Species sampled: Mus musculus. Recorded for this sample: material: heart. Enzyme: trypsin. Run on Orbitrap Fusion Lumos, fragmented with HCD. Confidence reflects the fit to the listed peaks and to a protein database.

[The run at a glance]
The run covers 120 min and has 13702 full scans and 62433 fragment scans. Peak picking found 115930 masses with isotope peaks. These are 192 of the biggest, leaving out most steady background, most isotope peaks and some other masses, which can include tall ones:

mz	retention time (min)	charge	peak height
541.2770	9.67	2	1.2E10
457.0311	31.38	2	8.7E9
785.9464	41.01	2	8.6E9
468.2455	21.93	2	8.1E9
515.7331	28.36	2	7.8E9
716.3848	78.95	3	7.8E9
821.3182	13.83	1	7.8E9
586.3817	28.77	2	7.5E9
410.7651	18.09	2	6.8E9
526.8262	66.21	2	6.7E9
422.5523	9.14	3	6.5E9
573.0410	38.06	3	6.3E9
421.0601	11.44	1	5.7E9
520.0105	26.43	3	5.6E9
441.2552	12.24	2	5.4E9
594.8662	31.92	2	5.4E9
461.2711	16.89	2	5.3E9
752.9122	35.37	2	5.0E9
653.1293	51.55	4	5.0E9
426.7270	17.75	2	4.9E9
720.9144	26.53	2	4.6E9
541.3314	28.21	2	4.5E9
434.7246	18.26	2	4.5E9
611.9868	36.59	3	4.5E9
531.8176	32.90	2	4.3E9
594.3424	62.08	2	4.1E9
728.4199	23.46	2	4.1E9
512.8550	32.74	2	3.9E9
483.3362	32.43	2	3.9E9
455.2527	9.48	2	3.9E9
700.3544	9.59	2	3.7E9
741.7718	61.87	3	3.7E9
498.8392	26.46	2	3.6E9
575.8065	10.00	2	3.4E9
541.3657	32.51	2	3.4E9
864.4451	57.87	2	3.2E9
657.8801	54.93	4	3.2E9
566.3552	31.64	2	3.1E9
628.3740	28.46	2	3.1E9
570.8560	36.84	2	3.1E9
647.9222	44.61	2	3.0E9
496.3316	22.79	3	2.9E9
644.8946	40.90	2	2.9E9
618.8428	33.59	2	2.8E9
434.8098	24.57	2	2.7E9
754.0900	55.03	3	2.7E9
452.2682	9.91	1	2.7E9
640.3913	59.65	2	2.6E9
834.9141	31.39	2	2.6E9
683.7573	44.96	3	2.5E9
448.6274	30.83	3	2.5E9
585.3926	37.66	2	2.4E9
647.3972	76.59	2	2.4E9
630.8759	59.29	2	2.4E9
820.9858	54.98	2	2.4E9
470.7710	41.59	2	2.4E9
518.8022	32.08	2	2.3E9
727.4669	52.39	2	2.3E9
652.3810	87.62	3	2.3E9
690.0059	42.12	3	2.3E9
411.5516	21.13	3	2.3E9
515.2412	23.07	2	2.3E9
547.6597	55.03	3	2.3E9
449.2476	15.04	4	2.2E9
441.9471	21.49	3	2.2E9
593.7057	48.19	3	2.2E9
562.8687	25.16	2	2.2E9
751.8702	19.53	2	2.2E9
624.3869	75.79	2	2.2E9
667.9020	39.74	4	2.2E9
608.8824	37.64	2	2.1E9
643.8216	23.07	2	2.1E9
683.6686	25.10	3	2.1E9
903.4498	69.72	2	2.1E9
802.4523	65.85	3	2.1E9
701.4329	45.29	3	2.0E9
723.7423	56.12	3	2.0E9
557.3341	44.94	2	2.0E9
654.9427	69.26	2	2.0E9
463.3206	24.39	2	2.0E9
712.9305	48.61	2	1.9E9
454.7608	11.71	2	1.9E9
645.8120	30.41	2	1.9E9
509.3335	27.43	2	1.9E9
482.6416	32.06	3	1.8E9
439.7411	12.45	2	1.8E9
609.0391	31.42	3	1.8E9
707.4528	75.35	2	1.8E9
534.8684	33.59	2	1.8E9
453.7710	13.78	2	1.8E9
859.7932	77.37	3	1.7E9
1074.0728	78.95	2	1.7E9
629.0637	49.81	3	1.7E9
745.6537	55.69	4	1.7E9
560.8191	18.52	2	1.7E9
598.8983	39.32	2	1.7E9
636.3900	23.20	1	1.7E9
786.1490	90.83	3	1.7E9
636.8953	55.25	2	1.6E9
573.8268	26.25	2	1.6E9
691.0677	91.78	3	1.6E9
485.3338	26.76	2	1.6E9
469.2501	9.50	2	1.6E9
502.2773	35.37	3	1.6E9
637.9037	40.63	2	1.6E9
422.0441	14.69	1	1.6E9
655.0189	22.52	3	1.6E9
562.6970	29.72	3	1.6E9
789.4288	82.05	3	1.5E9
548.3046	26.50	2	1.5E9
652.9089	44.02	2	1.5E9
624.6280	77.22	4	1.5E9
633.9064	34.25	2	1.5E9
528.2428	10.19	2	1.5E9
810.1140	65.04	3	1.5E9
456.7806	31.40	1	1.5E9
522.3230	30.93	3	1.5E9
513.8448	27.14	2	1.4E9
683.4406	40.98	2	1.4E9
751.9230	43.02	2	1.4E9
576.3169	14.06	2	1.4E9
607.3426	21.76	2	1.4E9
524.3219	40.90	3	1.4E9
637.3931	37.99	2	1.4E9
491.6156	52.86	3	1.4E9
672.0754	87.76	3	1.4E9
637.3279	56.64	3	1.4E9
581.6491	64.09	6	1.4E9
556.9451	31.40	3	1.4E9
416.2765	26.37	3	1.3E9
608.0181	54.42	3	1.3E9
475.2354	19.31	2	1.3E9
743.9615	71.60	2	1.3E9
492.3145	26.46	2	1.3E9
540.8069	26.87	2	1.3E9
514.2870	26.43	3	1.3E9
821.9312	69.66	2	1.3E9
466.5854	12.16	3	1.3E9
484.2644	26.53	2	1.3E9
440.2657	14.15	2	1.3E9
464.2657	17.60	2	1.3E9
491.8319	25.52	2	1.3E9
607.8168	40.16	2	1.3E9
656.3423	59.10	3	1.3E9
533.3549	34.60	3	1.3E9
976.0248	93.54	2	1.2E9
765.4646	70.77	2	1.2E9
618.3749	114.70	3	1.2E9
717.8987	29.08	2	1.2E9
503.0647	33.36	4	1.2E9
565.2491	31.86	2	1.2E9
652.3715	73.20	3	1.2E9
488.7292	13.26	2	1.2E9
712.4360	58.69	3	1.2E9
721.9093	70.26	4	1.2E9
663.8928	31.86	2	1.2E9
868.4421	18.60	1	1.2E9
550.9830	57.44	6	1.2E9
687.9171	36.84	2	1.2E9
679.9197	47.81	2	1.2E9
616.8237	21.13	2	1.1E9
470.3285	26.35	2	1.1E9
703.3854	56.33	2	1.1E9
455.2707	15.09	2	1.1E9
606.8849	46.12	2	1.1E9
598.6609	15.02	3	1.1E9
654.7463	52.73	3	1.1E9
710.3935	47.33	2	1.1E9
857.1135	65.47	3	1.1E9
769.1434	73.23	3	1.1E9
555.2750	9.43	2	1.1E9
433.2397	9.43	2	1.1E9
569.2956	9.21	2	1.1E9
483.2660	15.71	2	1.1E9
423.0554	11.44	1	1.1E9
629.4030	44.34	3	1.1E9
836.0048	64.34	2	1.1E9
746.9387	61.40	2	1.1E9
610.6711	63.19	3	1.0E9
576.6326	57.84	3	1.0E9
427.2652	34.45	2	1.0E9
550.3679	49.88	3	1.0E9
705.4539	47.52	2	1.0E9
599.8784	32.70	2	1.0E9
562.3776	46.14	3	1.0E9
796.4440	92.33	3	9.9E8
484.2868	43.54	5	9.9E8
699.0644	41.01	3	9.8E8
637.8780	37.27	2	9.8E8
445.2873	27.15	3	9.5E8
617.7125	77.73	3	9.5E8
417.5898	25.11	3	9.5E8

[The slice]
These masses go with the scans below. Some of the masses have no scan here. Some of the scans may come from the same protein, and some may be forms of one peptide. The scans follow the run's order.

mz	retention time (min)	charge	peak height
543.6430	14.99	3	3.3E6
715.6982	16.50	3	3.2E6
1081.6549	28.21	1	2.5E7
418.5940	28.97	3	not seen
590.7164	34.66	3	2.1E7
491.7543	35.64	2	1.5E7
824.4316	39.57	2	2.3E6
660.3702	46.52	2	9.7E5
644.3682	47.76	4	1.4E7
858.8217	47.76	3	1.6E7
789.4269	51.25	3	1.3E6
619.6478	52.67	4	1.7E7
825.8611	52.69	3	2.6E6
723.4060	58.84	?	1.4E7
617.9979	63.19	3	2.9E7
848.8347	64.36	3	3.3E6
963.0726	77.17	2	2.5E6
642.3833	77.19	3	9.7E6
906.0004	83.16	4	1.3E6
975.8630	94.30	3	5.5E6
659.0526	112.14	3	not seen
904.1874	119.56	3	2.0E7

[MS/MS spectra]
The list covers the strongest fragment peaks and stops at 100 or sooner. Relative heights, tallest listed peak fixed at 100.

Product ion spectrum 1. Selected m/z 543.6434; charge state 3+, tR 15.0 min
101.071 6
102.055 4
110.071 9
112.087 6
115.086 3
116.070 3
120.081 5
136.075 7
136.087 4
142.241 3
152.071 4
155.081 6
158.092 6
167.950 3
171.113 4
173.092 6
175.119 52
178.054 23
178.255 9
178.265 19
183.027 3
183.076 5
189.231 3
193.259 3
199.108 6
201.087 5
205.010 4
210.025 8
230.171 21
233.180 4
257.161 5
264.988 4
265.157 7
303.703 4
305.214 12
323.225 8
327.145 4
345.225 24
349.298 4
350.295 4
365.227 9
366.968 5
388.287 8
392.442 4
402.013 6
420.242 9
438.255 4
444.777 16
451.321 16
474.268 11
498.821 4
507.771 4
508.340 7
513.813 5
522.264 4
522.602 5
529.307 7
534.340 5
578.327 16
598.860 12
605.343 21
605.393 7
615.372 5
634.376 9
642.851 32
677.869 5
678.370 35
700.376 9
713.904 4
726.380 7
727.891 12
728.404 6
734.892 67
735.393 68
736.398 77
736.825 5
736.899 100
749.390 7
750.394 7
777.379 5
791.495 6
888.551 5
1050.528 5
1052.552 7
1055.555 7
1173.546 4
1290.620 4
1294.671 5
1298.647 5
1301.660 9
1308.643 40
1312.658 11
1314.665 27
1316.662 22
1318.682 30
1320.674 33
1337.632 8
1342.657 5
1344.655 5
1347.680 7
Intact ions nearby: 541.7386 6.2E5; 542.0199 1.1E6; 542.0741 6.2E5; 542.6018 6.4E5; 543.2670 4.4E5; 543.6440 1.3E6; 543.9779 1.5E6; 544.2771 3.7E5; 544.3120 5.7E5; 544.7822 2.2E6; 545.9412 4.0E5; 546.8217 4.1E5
Ion assignments: 175.119 y1; 345.225 y3; 474.268 y4; 777.379 y7; 605.343 y8++; 420.242 b1; 513.813 b4++; 578.327 b5++; 642.851 b6++; 678.370 b7++; 158.092 y1-NH3; 257.161 y2-NH3; 102.055 imm(E); 112.087 imm(R-NH3); 305.214 cleaved tag
Plausible peptides:
1. [TMTpro]-DK[TMTpro]SSEEAVR 0.99

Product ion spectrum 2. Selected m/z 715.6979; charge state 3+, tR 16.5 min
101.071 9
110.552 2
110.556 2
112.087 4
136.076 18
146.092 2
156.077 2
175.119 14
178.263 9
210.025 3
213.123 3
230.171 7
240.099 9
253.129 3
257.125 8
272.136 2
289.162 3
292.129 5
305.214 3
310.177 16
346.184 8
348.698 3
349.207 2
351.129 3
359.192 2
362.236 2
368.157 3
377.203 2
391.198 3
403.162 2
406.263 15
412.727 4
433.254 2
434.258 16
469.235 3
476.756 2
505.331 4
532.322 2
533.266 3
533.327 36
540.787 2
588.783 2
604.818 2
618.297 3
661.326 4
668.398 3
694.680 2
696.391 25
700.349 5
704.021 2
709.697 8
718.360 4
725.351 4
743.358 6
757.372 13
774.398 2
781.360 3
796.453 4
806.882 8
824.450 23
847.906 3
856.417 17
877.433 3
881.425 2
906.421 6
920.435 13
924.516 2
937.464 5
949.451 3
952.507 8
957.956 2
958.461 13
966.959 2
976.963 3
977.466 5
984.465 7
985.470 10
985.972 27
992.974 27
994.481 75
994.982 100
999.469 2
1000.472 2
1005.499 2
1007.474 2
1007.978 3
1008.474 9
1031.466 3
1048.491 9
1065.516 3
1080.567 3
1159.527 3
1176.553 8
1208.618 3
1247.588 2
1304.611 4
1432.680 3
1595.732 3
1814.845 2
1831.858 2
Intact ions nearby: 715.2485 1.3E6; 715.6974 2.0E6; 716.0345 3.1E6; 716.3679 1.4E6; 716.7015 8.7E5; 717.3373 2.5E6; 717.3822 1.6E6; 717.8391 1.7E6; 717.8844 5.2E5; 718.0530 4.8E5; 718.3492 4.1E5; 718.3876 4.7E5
Ion assignments: 175.119 y1; 289.162 y2; 346.184 y3; 359.192 y7++; 774.398 y8; 937.464 y9; 469.235 y9++; 1065.516 y10; 533.266 y10++; 661.326 y12++; 725.351 y13++; 806.882 y14++; 856.417 y15++; 434.258 b1; 533.327 b2; 696.391 b3; 824.450 b4; 952.507 b5; 1080.567 b6; 1208.618 b7; 272.136 y2-NH3; 700.349 y7-NH3; 757.372 y8-NH3; 920.435 y9-NH3; 1048.491 y10-NH3; 1176.553 y11-NH3; 588.783 y11-NH3++; 1304.611 y12-NH3; 1432.680 y13-NH3; 1595.732 y14-NH3; 847.906 y15-NH3++; 977.466 b15-NH3++; 406.263 a1; 505.331 a2; 668.398 a3; 796.453 a4; 924.516 a5; 709.697 p-H2O+++; 257.125 internal QQ; 292.129 internal YQ; 391.198 internal VYQ; 101.071 imm(Q); 112.087 imm(R-NH3); 136.076 imm(Y); 305.214 cleaved tag
Plausible peptides:
1. [TMTpro]-EVYQQQQYGSGGR[Methyl]GNR 0.85
2. another sequence or form 0.15

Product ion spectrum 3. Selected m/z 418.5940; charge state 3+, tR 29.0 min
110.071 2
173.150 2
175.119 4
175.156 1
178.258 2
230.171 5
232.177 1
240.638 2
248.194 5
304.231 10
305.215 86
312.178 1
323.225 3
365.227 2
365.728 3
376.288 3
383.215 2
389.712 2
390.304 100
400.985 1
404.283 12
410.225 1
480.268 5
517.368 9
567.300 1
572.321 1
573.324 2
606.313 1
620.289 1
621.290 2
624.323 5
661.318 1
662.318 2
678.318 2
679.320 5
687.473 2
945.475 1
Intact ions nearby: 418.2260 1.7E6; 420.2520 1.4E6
Ion assignments: 175.119 y1; 312.178 y2; 383.215 y3; 480.268 y4; 240.638 y4++; 567.300 y5; 624.323 y6; 404.283 b1; 517.368 b2; 687.473 b4; 606.313 y6-H2O; 376.288 a1; 110.071 imm(H); 305.215 cleaved tag
Plausible peptides:
1. [TMTpro]-VILGSPAHR 0.99

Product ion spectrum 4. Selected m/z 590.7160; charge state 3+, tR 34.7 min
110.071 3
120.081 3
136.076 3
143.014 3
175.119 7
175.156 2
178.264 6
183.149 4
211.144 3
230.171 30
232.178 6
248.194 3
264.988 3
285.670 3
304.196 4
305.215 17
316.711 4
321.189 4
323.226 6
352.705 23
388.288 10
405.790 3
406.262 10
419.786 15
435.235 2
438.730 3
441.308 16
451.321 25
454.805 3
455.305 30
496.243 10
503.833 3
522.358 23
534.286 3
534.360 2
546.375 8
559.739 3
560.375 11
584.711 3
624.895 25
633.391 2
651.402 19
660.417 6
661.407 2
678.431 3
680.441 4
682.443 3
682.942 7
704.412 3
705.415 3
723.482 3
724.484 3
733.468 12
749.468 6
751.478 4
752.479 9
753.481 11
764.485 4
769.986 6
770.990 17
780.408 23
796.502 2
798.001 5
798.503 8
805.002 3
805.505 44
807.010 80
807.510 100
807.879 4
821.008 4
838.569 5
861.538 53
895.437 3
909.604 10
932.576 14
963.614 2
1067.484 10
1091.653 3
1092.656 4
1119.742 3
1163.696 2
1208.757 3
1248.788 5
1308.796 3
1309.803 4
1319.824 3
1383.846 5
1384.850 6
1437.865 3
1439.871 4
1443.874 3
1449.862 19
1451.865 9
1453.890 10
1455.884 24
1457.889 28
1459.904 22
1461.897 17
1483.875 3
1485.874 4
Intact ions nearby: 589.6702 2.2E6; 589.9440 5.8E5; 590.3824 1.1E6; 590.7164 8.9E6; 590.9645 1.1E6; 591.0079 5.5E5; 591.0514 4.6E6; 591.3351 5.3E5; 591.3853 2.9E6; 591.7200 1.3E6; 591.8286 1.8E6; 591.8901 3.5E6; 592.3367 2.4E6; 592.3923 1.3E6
Ion assignments: 451.321 y1; 522.358 y2; 651.402 y3; 764.485 y4; 861.538 y5; 932.576 y6; 682.942 y7++; 406.262 b1; 838.569 b2; 419.786 b2++; 909.604 b3; 455.305 b3++; 503.833 b4++; 1119.742 b5; 560.375 b5++; 1248.788 b6; 624.895 b6++; 1319.824 b7; 660.417 b7++; 633.391 y3-H2O; 584.711 p-H2O+++; 305.215 cleaved tag
Plausible peptides:
1. [TMTpro]-TK[TMTpro]APLEAK[TMTpro] 0.99

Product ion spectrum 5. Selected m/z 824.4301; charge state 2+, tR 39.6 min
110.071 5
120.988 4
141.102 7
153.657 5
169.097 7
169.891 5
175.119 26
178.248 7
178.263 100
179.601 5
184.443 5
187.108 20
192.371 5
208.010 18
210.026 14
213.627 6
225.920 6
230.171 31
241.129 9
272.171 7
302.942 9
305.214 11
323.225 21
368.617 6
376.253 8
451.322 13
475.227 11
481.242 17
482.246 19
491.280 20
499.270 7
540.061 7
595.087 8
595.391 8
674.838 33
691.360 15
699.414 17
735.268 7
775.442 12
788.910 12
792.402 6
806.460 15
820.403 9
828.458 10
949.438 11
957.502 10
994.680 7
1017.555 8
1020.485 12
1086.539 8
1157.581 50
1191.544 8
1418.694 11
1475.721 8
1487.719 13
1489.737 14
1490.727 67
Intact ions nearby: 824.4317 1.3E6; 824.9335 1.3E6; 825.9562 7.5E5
Ion assignments: 187.108 y2; 699.414 y7; 828.458 y8; 957.502 y9; 1086.539 y10; 1157.581 y11; 376.253 b1; 491.280 b2; 691.360 b4; 820.403 b5; 949.438 b6; 1020.485 b7; 674.838 b10++; 169.097 y2-H2O; 792.402 a5; 305.214 cleaved tag
Plausible peptides:
1. [TMTpro]-ADAEEEAATRIPA 0.99

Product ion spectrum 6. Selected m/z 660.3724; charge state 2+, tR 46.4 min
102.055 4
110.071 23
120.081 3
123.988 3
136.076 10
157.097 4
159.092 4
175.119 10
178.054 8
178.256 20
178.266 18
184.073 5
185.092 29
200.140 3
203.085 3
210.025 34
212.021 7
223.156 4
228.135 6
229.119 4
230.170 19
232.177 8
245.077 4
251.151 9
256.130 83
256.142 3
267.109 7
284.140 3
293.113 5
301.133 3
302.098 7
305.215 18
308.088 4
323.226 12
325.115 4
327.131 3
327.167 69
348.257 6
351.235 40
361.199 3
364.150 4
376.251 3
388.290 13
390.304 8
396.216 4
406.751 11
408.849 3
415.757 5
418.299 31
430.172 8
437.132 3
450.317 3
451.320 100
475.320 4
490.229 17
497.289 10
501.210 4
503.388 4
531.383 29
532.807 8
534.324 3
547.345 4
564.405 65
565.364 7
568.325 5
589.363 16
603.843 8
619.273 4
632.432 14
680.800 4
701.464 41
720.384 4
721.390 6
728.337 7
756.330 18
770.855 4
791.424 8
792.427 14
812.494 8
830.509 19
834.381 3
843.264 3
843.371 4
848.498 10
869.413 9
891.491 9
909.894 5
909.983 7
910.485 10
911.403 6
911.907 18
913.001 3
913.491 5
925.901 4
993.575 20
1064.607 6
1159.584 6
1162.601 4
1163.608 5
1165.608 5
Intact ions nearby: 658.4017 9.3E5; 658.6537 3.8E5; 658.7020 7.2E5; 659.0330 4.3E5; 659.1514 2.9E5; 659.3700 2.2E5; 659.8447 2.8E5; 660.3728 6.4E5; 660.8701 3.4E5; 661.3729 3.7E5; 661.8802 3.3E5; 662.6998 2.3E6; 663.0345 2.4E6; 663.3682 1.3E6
Ion assignments: 451.320 y1; 564.405 y2; 701.464 y3; 830.509 y4; 415.757 y4++; 993.575 y5; 497.289 y5++; 1064.607 y6; 532.807 y6++; 568.325 y7++; 603.843 y8++; 185.092 b2; 256.130 b3; 327.167 b4; 490.229 b5; 619.273 b6; 756.330 b7; 869.413 b8; 812.494 y4-H2O; 406.751 y4-H2O++; 157.097 a2; 228.135 a3; 728.337 a7; 223.156 internal HL-CO; 251.151 internal HL; 267.109 internal EH; 293.113 internal YE; 364.150 internal AYE; 430.172 internal YEH; 501.210 internal AYEH; 102.055 imm(E); 110.071 imm(H); 136.076 imm(Y); 305.215 cleaved tag
Plausible peptides:
1. [Acetyl]-AAAAYEHLK[TMTpro] 0.99

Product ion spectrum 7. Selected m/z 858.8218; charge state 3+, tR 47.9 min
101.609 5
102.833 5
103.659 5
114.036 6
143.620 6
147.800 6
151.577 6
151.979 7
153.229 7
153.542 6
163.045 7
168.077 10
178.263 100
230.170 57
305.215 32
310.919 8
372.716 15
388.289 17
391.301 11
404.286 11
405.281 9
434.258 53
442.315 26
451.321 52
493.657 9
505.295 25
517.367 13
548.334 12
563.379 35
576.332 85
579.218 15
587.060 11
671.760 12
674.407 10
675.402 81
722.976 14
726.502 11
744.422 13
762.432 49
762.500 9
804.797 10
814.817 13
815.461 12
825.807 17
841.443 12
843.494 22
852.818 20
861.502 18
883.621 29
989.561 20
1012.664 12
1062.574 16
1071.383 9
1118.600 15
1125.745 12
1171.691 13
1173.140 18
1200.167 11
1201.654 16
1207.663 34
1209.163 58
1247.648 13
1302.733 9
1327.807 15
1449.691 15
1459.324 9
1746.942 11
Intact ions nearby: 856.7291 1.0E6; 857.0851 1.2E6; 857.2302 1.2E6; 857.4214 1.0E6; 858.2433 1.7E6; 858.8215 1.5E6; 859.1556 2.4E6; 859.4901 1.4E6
Ion assignments: 451.321 y1; 883.621 y2; 442.315 y2++; 1012.664 y3; 1125.745 y4; 563.379 y4++; 1327.807 y6; 434.258 b1; 505.295 b2; 576.332 b3; 675.402 b4; 762.432 b5; 861.502 b6; 989.561 b7; 1118.600 b8; 1247.648 b9; 1449.691 b11; 1062.574 b14++; 744.422 b5-H2O; 843.494 b6-H2O; 548.334 a3; 852.818 p-H2O+++; 305.215 cleaved tag
Plausible peptides:
1. [TMTpro]-EAAVSVQEESDLEK[TMTpro]K[TMTpro] 0.99

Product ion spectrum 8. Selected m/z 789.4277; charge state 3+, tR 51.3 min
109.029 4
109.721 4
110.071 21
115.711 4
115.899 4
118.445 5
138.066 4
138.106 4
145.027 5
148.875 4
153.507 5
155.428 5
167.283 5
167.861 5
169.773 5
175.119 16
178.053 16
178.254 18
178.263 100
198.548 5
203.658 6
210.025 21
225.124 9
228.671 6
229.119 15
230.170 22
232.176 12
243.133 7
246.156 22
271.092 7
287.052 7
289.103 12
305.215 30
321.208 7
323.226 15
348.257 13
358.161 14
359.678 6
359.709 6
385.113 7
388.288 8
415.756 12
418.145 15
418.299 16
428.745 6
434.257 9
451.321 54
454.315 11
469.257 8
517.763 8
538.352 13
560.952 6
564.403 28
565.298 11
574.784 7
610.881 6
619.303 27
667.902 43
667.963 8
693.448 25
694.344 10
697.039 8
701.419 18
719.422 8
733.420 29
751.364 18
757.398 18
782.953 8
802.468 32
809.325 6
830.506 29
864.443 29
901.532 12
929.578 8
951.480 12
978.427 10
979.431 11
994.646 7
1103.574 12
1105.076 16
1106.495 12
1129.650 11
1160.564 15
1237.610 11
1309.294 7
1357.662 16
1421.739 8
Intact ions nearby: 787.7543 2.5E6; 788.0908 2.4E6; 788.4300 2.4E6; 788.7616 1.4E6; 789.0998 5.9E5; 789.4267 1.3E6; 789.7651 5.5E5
Ion assignments: 451.321 y1; 564.403 y2; 693.448 y3; 830.506 y4; 415.756 y4++; 929.578 y5; 1129.650 y7; 434.257 b1; 565.298 b2; 694.344 b3; 751.364 b4; 864.443 b5; 951.480 b6; 1237.610 b9; 110.071 imm(H); 305.215 cleaved tag
Plausible peptides:
1. [TMTpro]-EMEGISTNAAEVHEIK[TMTpro] 0.99

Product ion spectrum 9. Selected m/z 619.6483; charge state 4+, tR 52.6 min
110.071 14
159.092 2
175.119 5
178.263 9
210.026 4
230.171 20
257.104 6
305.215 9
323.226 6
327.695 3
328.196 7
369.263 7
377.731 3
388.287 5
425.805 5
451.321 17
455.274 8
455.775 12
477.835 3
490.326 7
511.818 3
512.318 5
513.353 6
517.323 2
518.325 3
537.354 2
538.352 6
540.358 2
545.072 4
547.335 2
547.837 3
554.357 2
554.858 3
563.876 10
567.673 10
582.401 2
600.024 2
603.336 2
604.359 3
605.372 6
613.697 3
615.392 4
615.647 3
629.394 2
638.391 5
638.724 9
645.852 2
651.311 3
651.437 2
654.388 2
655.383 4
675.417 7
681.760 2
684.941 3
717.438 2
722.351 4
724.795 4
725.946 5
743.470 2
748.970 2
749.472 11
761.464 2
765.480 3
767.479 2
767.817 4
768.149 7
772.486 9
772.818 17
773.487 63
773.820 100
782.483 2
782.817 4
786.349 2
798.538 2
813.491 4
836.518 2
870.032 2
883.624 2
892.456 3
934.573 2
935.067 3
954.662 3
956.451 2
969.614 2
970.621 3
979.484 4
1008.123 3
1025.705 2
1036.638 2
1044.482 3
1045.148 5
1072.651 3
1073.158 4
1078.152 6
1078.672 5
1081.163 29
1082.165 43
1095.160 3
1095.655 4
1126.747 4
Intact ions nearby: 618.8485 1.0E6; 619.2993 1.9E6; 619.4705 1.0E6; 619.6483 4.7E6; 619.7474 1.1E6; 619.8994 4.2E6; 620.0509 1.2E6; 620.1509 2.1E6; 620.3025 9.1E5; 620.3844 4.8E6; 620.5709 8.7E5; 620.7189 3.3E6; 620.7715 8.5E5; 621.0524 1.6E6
Ion assignments: 451.321 y1; 883.624 y2; 954.662 y3; 477.835 y3++; 1025.705 y4; 513.353 y4++; 1126.747 y5; 563.876 y5++; 684.941 y7++; 748.970 y8++; 813.491 y9++; 870.032 y10++; 369.263 b1++; 425.805 b2++; 490.326 b3++; 554.357 b4++; 675.417 b6++; 725.946 b7++; 761.464 b8++; 615.392 p-NH3++++; 305.215 cleaved tag; 554.858 b4++ 13C; 615.647 p-NH3++++ 13C
Plausible peptides:
1. [TMTpro]-K[TMTpro]IEQELTAAK[TMTpro]K[TMTpro] 0.90

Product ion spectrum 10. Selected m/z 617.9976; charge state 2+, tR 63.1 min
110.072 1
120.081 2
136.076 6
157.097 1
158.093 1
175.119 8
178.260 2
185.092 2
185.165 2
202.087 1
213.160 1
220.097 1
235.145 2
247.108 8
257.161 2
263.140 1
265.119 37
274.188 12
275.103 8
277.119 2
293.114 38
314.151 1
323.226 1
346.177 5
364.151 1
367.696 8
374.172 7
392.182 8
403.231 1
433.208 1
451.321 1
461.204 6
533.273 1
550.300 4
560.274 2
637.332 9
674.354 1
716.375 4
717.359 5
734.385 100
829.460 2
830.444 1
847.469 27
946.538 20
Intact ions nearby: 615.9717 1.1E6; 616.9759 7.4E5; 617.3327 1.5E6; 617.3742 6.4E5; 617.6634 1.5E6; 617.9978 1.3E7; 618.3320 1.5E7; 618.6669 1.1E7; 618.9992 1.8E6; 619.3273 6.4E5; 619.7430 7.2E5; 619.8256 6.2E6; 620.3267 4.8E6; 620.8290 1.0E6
Ion assignments: -
Plausible peptides: none found

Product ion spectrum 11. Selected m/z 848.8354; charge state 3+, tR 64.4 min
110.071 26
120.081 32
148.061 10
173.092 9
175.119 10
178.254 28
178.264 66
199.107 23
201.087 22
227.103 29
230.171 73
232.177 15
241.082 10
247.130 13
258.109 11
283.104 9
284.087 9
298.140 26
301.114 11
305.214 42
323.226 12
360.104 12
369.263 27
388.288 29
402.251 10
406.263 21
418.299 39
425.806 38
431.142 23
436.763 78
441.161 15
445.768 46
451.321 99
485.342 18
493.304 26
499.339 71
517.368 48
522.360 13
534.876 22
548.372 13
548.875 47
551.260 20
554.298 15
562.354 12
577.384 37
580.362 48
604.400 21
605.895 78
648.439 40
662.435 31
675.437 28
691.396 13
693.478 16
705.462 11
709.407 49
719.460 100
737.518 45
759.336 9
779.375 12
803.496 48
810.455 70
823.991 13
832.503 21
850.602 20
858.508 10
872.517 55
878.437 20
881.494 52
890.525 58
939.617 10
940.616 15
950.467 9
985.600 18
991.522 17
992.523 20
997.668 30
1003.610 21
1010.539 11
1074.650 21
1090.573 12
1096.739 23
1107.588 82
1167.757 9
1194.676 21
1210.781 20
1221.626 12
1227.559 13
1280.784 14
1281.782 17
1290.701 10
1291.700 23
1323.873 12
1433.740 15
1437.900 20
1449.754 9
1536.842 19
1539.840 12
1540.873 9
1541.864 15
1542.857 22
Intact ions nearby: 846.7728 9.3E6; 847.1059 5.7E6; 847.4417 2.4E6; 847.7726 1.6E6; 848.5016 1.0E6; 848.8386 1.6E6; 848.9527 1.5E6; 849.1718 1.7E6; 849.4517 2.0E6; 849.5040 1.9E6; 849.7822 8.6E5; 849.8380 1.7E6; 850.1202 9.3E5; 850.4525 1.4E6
Ion assignments: 451.321 y1; 580.362 y2; 709.407 y3; 810.455 y4; 881.494 y5; 1010.539 y6; 1107.588 y7; 554.298 y7++; 1221.626 y8; 737.518 b1; 369.263 b1++; 850.602 b2; 425.806 b2++; 997.668 b3; 499.339 b3++; 1096.739 b4; 548.875 b4++; 577.384 b5++; 1210.781 b6; 605.895 b6++; 1323.873 b7; 662.435 b7++; 1437.900 b8; 719.460 b8++; 832.503 b10++; 562.354 y2-H2O; 691.396 y3-H2O; 992.523 y6-H2O; 823.991 b10-NH3++; 173.092 internal AT; 199.107 internal PE-CO; 201.087 internal EA; 227.103 internal PE; 298.140 internal PEA; 120.081 imm(F); 305.214 cleaved tag
Plausible peptides:
1. [TMTpro]-K[TMTpro]IFVGGLNPEATEEK[TMTpro] 0.99

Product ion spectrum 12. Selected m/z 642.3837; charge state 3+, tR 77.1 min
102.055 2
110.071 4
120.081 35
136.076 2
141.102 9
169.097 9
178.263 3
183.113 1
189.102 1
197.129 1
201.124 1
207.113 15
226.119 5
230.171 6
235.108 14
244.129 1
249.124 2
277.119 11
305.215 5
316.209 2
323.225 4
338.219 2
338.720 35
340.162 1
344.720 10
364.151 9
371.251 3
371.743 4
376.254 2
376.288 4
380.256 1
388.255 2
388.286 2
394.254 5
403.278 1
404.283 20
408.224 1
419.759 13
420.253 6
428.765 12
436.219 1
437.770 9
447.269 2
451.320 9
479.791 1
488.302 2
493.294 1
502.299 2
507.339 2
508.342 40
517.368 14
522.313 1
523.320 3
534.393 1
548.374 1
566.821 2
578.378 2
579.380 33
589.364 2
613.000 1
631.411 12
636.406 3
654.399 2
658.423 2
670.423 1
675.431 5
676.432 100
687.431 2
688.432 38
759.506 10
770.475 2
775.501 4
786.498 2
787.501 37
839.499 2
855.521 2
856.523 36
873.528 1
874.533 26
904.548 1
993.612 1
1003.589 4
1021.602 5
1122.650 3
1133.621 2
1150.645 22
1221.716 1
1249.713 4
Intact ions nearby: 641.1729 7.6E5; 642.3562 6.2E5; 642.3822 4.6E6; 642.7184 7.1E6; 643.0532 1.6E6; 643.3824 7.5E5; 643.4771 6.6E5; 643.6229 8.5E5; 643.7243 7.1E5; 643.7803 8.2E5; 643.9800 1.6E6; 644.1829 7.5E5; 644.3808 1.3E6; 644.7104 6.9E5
Ion assignments: 451.320 y1; 508.342 y2; 579.380 y3; 676.432 y4; 338.720 y4++; 775.501 y5; 388.255 y5++; 904.548 y6; 404.283 b1; 517.368 b2; 631.411 b3; 688.432 b4; 787.501 b5; 874.533 b6; 1021.602 b7; 1150.645 b8; 1249.713 b9; 658.423 y4-H2O; 670.423 b4-H2O; 770.475 b5-NH3; 856.523 b6-H2O; 1003.589 b7-H2O; 1133.621 b8-NH3; 376.288 a1; 759.506 a5; 993.612 a7; 1122.650 a8; 1221.716 a9; 141.102 internal PA-CO; 169.097 internal PA; 197.129 internal VP; 207.113 internal SF-CO; 226.119 internal PAG; 235.108 internal SF; 244.129 internal GVS; 249.124 internal FE-CO; 277.119 internal FE; 364.151 internal SFE; 102.055 imm(E); 120.081 imm(F); 305.215 cleaved tag
Plausible peptides:
1. [TMTpro]-VLNGVSFEVPAGK[TMTpro] 0.99

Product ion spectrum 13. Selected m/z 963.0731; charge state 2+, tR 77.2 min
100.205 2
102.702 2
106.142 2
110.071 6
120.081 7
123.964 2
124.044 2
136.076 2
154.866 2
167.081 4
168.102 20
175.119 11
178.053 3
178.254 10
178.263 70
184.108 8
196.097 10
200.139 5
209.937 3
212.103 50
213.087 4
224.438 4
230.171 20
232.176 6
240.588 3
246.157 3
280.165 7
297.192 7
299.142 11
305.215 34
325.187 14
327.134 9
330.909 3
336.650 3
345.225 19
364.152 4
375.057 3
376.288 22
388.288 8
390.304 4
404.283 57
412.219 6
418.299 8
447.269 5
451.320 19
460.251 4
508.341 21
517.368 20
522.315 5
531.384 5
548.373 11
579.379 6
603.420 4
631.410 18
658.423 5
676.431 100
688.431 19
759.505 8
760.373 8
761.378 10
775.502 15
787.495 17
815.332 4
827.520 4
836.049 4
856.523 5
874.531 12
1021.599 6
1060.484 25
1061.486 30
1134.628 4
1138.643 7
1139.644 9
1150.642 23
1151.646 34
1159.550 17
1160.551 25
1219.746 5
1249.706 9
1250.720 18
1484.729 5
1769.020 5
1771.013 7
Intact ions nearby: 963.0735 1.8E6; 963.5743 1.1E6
Same neutral mass as scan 12, at another charge and at about the same time. Shared peaks include that scan's b7, b8, b9, y1, y2, y3, y4 and y5.
Ion assignments: 451.320 y1; 508.341 y2; 579.379 y3; 676.431 y4; 775.502 y5; 1138.643 y8; 404.283 b1; 517.368 b2; 631.410 b3; 688.431 b4; 787.495 b5; 874.531 b6; 1021.599 b7; 1150.642 b8; 1249.706 b9; 658.423 y4-H2O; 856.523 b6-H2O; 376.288 a1; 603.420 a3; 759.505 a5; 325.187 internal VPAG; 364.152 internal SFE; 120.081 imm(F); 305.215 cleaved tag; 1139.644 y8 13C
Plausible peptides:
1. [TMTpro]-VLNGVSFEVPAGK[TMTpro] 0.99

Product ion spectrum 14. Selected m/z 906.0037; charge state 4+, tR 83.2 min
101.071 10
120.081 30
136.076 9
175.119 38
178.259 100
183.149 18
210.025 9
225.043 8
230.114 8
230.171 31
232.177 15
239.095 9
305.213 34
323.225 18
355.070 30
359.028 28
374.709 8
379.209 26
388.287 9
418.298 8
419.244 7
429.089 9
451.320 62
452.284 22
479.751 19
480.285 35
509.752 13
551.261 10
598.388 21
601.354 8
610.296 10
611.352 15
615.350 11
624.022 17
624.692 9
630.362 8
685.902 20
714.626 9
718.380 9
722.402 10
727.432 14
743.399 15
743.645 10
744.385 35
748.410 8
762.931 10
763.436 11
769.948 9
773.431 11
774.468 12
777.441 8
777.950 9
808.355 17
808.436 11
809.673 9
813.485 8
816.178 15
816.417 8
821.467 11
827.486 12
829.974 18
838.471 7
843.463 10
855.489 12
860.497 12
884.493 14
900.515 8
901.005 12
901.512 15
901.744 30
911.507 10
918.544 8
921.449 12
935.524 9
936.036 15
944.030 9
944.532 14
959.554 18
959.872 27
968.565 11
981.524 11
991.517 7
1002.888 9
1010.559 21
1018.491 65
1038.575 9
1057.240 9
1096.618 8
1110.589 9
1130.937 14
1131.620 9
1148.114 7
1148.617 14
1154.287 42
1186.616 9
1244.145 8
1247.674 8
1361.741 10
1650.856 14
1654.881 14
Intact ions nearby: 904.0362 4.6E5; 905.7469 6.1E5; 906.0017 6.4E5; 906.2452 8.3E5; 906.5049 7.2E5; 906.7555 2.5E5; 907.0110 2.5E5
Ion assignments: 175.119 y1; 860.497 y7; 959.554 y8; 480.285 y8++; 981.524 y17++; 884.493 y21+++; 452.284 b1; 615.350 b2; 744.385 b3; 773.431 b8++; 829.974 b9++; 911.507 b10++; 821.467 b9-NH3++; 101.071 imm(Q); 120.081 imm(F); 136.076 imm(Y); 305.213 cleaved tag
Plausible peptides:
1. [TMTpro]-FYEPQK[TMTpro]GSIYLAGQNLQDVSLESLRR with an M+1 precursor 0.80
2. another sequence or form 0.20

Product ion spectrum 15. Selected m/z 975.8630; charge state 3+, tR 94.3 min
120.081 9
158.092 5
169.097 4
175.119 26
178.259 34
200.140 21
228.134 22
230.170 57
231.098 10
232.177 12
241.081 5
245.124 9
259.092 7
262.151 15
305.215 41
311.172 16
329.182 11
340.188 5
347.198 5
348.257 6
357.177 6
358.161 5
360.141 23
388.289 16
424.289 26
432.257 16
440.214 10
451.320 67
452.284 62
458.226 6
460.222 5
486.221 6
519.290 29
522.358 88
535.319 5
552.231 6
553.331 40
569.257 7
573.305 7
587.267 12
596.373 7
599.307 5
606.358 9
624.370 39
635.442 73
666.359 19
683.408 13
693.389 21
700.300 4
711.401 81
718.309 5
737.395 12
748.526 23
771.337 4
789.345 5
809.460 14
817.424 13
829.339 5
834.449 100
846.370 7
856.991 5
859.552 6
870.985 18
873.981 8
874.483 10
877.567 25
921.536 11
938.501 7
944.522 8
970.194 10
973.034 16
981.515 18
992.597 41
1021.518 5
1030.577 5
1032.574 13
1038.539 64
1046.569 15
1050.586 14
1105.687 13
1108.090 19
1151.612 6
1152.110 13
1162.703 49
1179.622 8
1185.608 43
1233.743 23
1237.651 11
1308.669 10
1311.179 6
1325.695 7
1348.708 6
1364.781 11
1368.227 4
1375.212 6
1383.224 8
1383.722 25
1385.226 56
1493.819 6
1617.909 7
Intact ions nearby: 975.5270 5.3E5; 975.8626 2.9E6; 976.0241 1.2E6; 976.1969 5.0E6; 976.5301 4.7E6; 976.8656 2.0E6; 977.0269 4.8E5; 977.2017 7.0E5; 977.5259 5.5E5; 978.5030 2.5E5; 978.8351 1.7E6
Ion assignments: 175.119 y1; 262.151 y2; 432.257 y4; 519.290 y5; 666.359 y6; 737.395 y7; 834.449 y8; 981.515 y9; 1038.539 y10; 1185.608 y11; 1617.909 y12; 809.460 y12++; 873.981 y13++; 938.501 y14++; 1108.090 y17++; 1151.612 y18++; 1237.651 y20++; 452.284 b1; 553.331 b2; 624.370 b3; 711.401 b4; 921.536 b6; 1050.586 b7; 1179.622 b8; 1308.669 b9; 870.985 b10++; 944.522 b11++; 973.034 b12++; 1046.569 b13++; 158.092 y1-NH3; 245.124 y2-NH3; 817.424 y8-NH3; 1021.518 y10-NH3; 535.319 b2-H2O; 606.358 b3-H2O; 693.389 b4-H2O; 1032.574 b7-H2O; 424.289 a1; 596.373 a3; 683.408 a4; 970.194 p-NH3+++; 169.097 internal PA; 231.098 internal EE-CO; 241.081 internal EE-H2O; 259.092 internal EE; 340.188 internal PLE; 357.177 internal TASP; 460.222 internal PAFSG; 573.305 internal PAFSGI; 1030.577 internal PLEEEK[TMTpro]; 120.081 imm(F); 305.215 cleaved tag; 874.483 y13++ 13C; 1152.110 y18++ 13C
Plausible peptides:
1. [TMTpro]-FTASPLEEEK[TMTpro]FGFPAFSGISR 0.99

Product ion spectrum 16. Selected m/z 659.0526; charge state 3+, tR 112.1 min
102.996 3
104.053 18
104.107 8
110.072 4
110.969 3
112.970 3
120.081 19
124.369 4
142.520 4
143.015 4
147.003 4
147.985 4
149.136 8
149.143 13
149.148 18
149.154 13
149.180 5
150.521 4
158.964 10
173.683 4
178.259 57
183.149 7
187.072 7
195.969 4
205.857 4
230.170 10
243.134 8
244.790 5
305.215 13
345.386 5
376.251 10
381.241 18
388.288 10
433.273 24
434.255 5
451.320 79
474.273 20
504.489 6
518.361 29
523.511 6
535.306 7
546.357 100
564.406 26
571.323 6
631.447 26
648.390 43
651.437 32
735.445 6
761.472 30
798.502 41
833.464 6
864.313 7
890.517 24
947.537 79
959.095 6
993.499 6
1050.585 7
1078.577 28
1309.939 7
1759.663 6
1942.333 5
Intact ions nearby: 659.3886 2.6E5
Ion assignments: 451.320 y1; 564.406 y2; 651.437 y3; 798.502 y4; 434.255 b1; 535.306 b2; 648.390 b3; 761.472 b4; 890.517 b5; 947.537 b6; 1078.577 b7; 1050.585 a7; 187.072 internal EG; 243.134 internal LE; 104.053 imm(M); 120.081 imm(F); 305.215 cleaved tag
Plausible peptides:
1. [TMTpro]-ETLLEGMVFSLK[TMTpro] 0.99

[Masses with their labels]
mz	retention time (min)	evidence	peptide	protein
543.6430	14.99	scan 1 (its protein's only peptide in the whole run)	[TMTpro]-DK[TMTpro]SSEEAVR	Tppp (rests on one peptide)
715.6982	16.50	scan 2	[TMTpro]-EVYQQQQYGSGGR[Methyl]GNR	Hnrnpab
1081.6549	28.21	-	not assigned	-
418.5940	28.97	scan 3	[TMTpro]-VILGSPAHR	Htra2
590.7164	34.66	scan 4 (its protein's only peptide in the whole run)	[TMTpro]-TK[TMTpro]APLEAK[TMTpro]	Cd93 (rests on one peptide)
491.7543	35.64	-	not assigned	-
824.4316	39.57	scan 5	[TMTpro]-ADAEEEAATRIPA	Dync1i2
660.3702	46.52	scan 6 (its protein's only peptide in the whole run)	[Acetyl]-AAAAYEHLK[TMTpro]	Sacm1l (rests on one peptide)
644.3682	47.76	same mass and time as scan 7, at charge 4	[TMTpro]-EAAVSVQEESDLEK[TMTpro]K[TMTpro]	Dync1i2
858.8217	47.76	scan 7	[TMTpro]-EAAVSVQEESDLEK[TMTpro]K[TMTpro]	Dync1i2
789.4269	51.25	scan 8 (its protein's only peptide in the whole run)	[TMTpro]-EMEGISTNAAEVHEIK[TMTpro]	Alpk2 (rests on one peptide)
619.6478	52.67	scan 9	[TMTpro]-K[TMTpro]IEQELTAAK[TMTpro]K[TMTpro]	Chmp4b
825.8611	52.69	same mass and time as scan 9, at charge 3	[TMTpro]-K[TMTpro]IEQELTAAK[TMTpro]K[TMTpro]	Chmp4b
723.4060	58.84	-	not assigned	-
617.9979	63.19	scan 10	not assigned	-
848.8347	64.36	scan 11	[TMTpro]-K[TMTpro]IFVGGLNPEATEEK[TMTpro]	Hnrnpab
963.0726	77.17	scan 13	[TMTpro]-VLNGVSFEVPAGK[TMTpro]	Abcb7
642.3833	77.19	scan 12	[TMTpro]-VLNGVSFEVPAGK[TMTpro]	Abcb7
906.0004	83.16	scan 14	[TMTpro]-FYEPQK[TMTpro]GSIYLAGQNLQDVSLESLRR with an M+1 precursor (uncertain)	Abcb7, if the peptide is right
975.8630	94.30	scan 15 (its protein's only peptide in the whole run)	[TMTpro]-FTASPLEEEK[TMTpro]FGFPAFSGISR	Blvra (rests on one peptide)
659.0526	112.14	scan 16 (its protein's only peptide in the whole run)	[TMTpro]-ETLLEGMVFSLK[TMTpro]	Ldlrap1 (rests on one peptide)
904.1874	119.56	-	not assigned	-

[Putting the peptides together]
- Scans 2 and 11: 2 peptides of Heterogeneous nuclear ribonucleoprotein A/B (Hnrnpab, Q99020). These scans cover residues 160-174 and 238-253 of its 285 residues.
- Scans 5 and 7: 2 peptides of Cytoplasmic dynein 1 intermediate chain 2 (Dync1i2, O88487). These scans cover residues 42-56 and 600-612 of its 612 residues.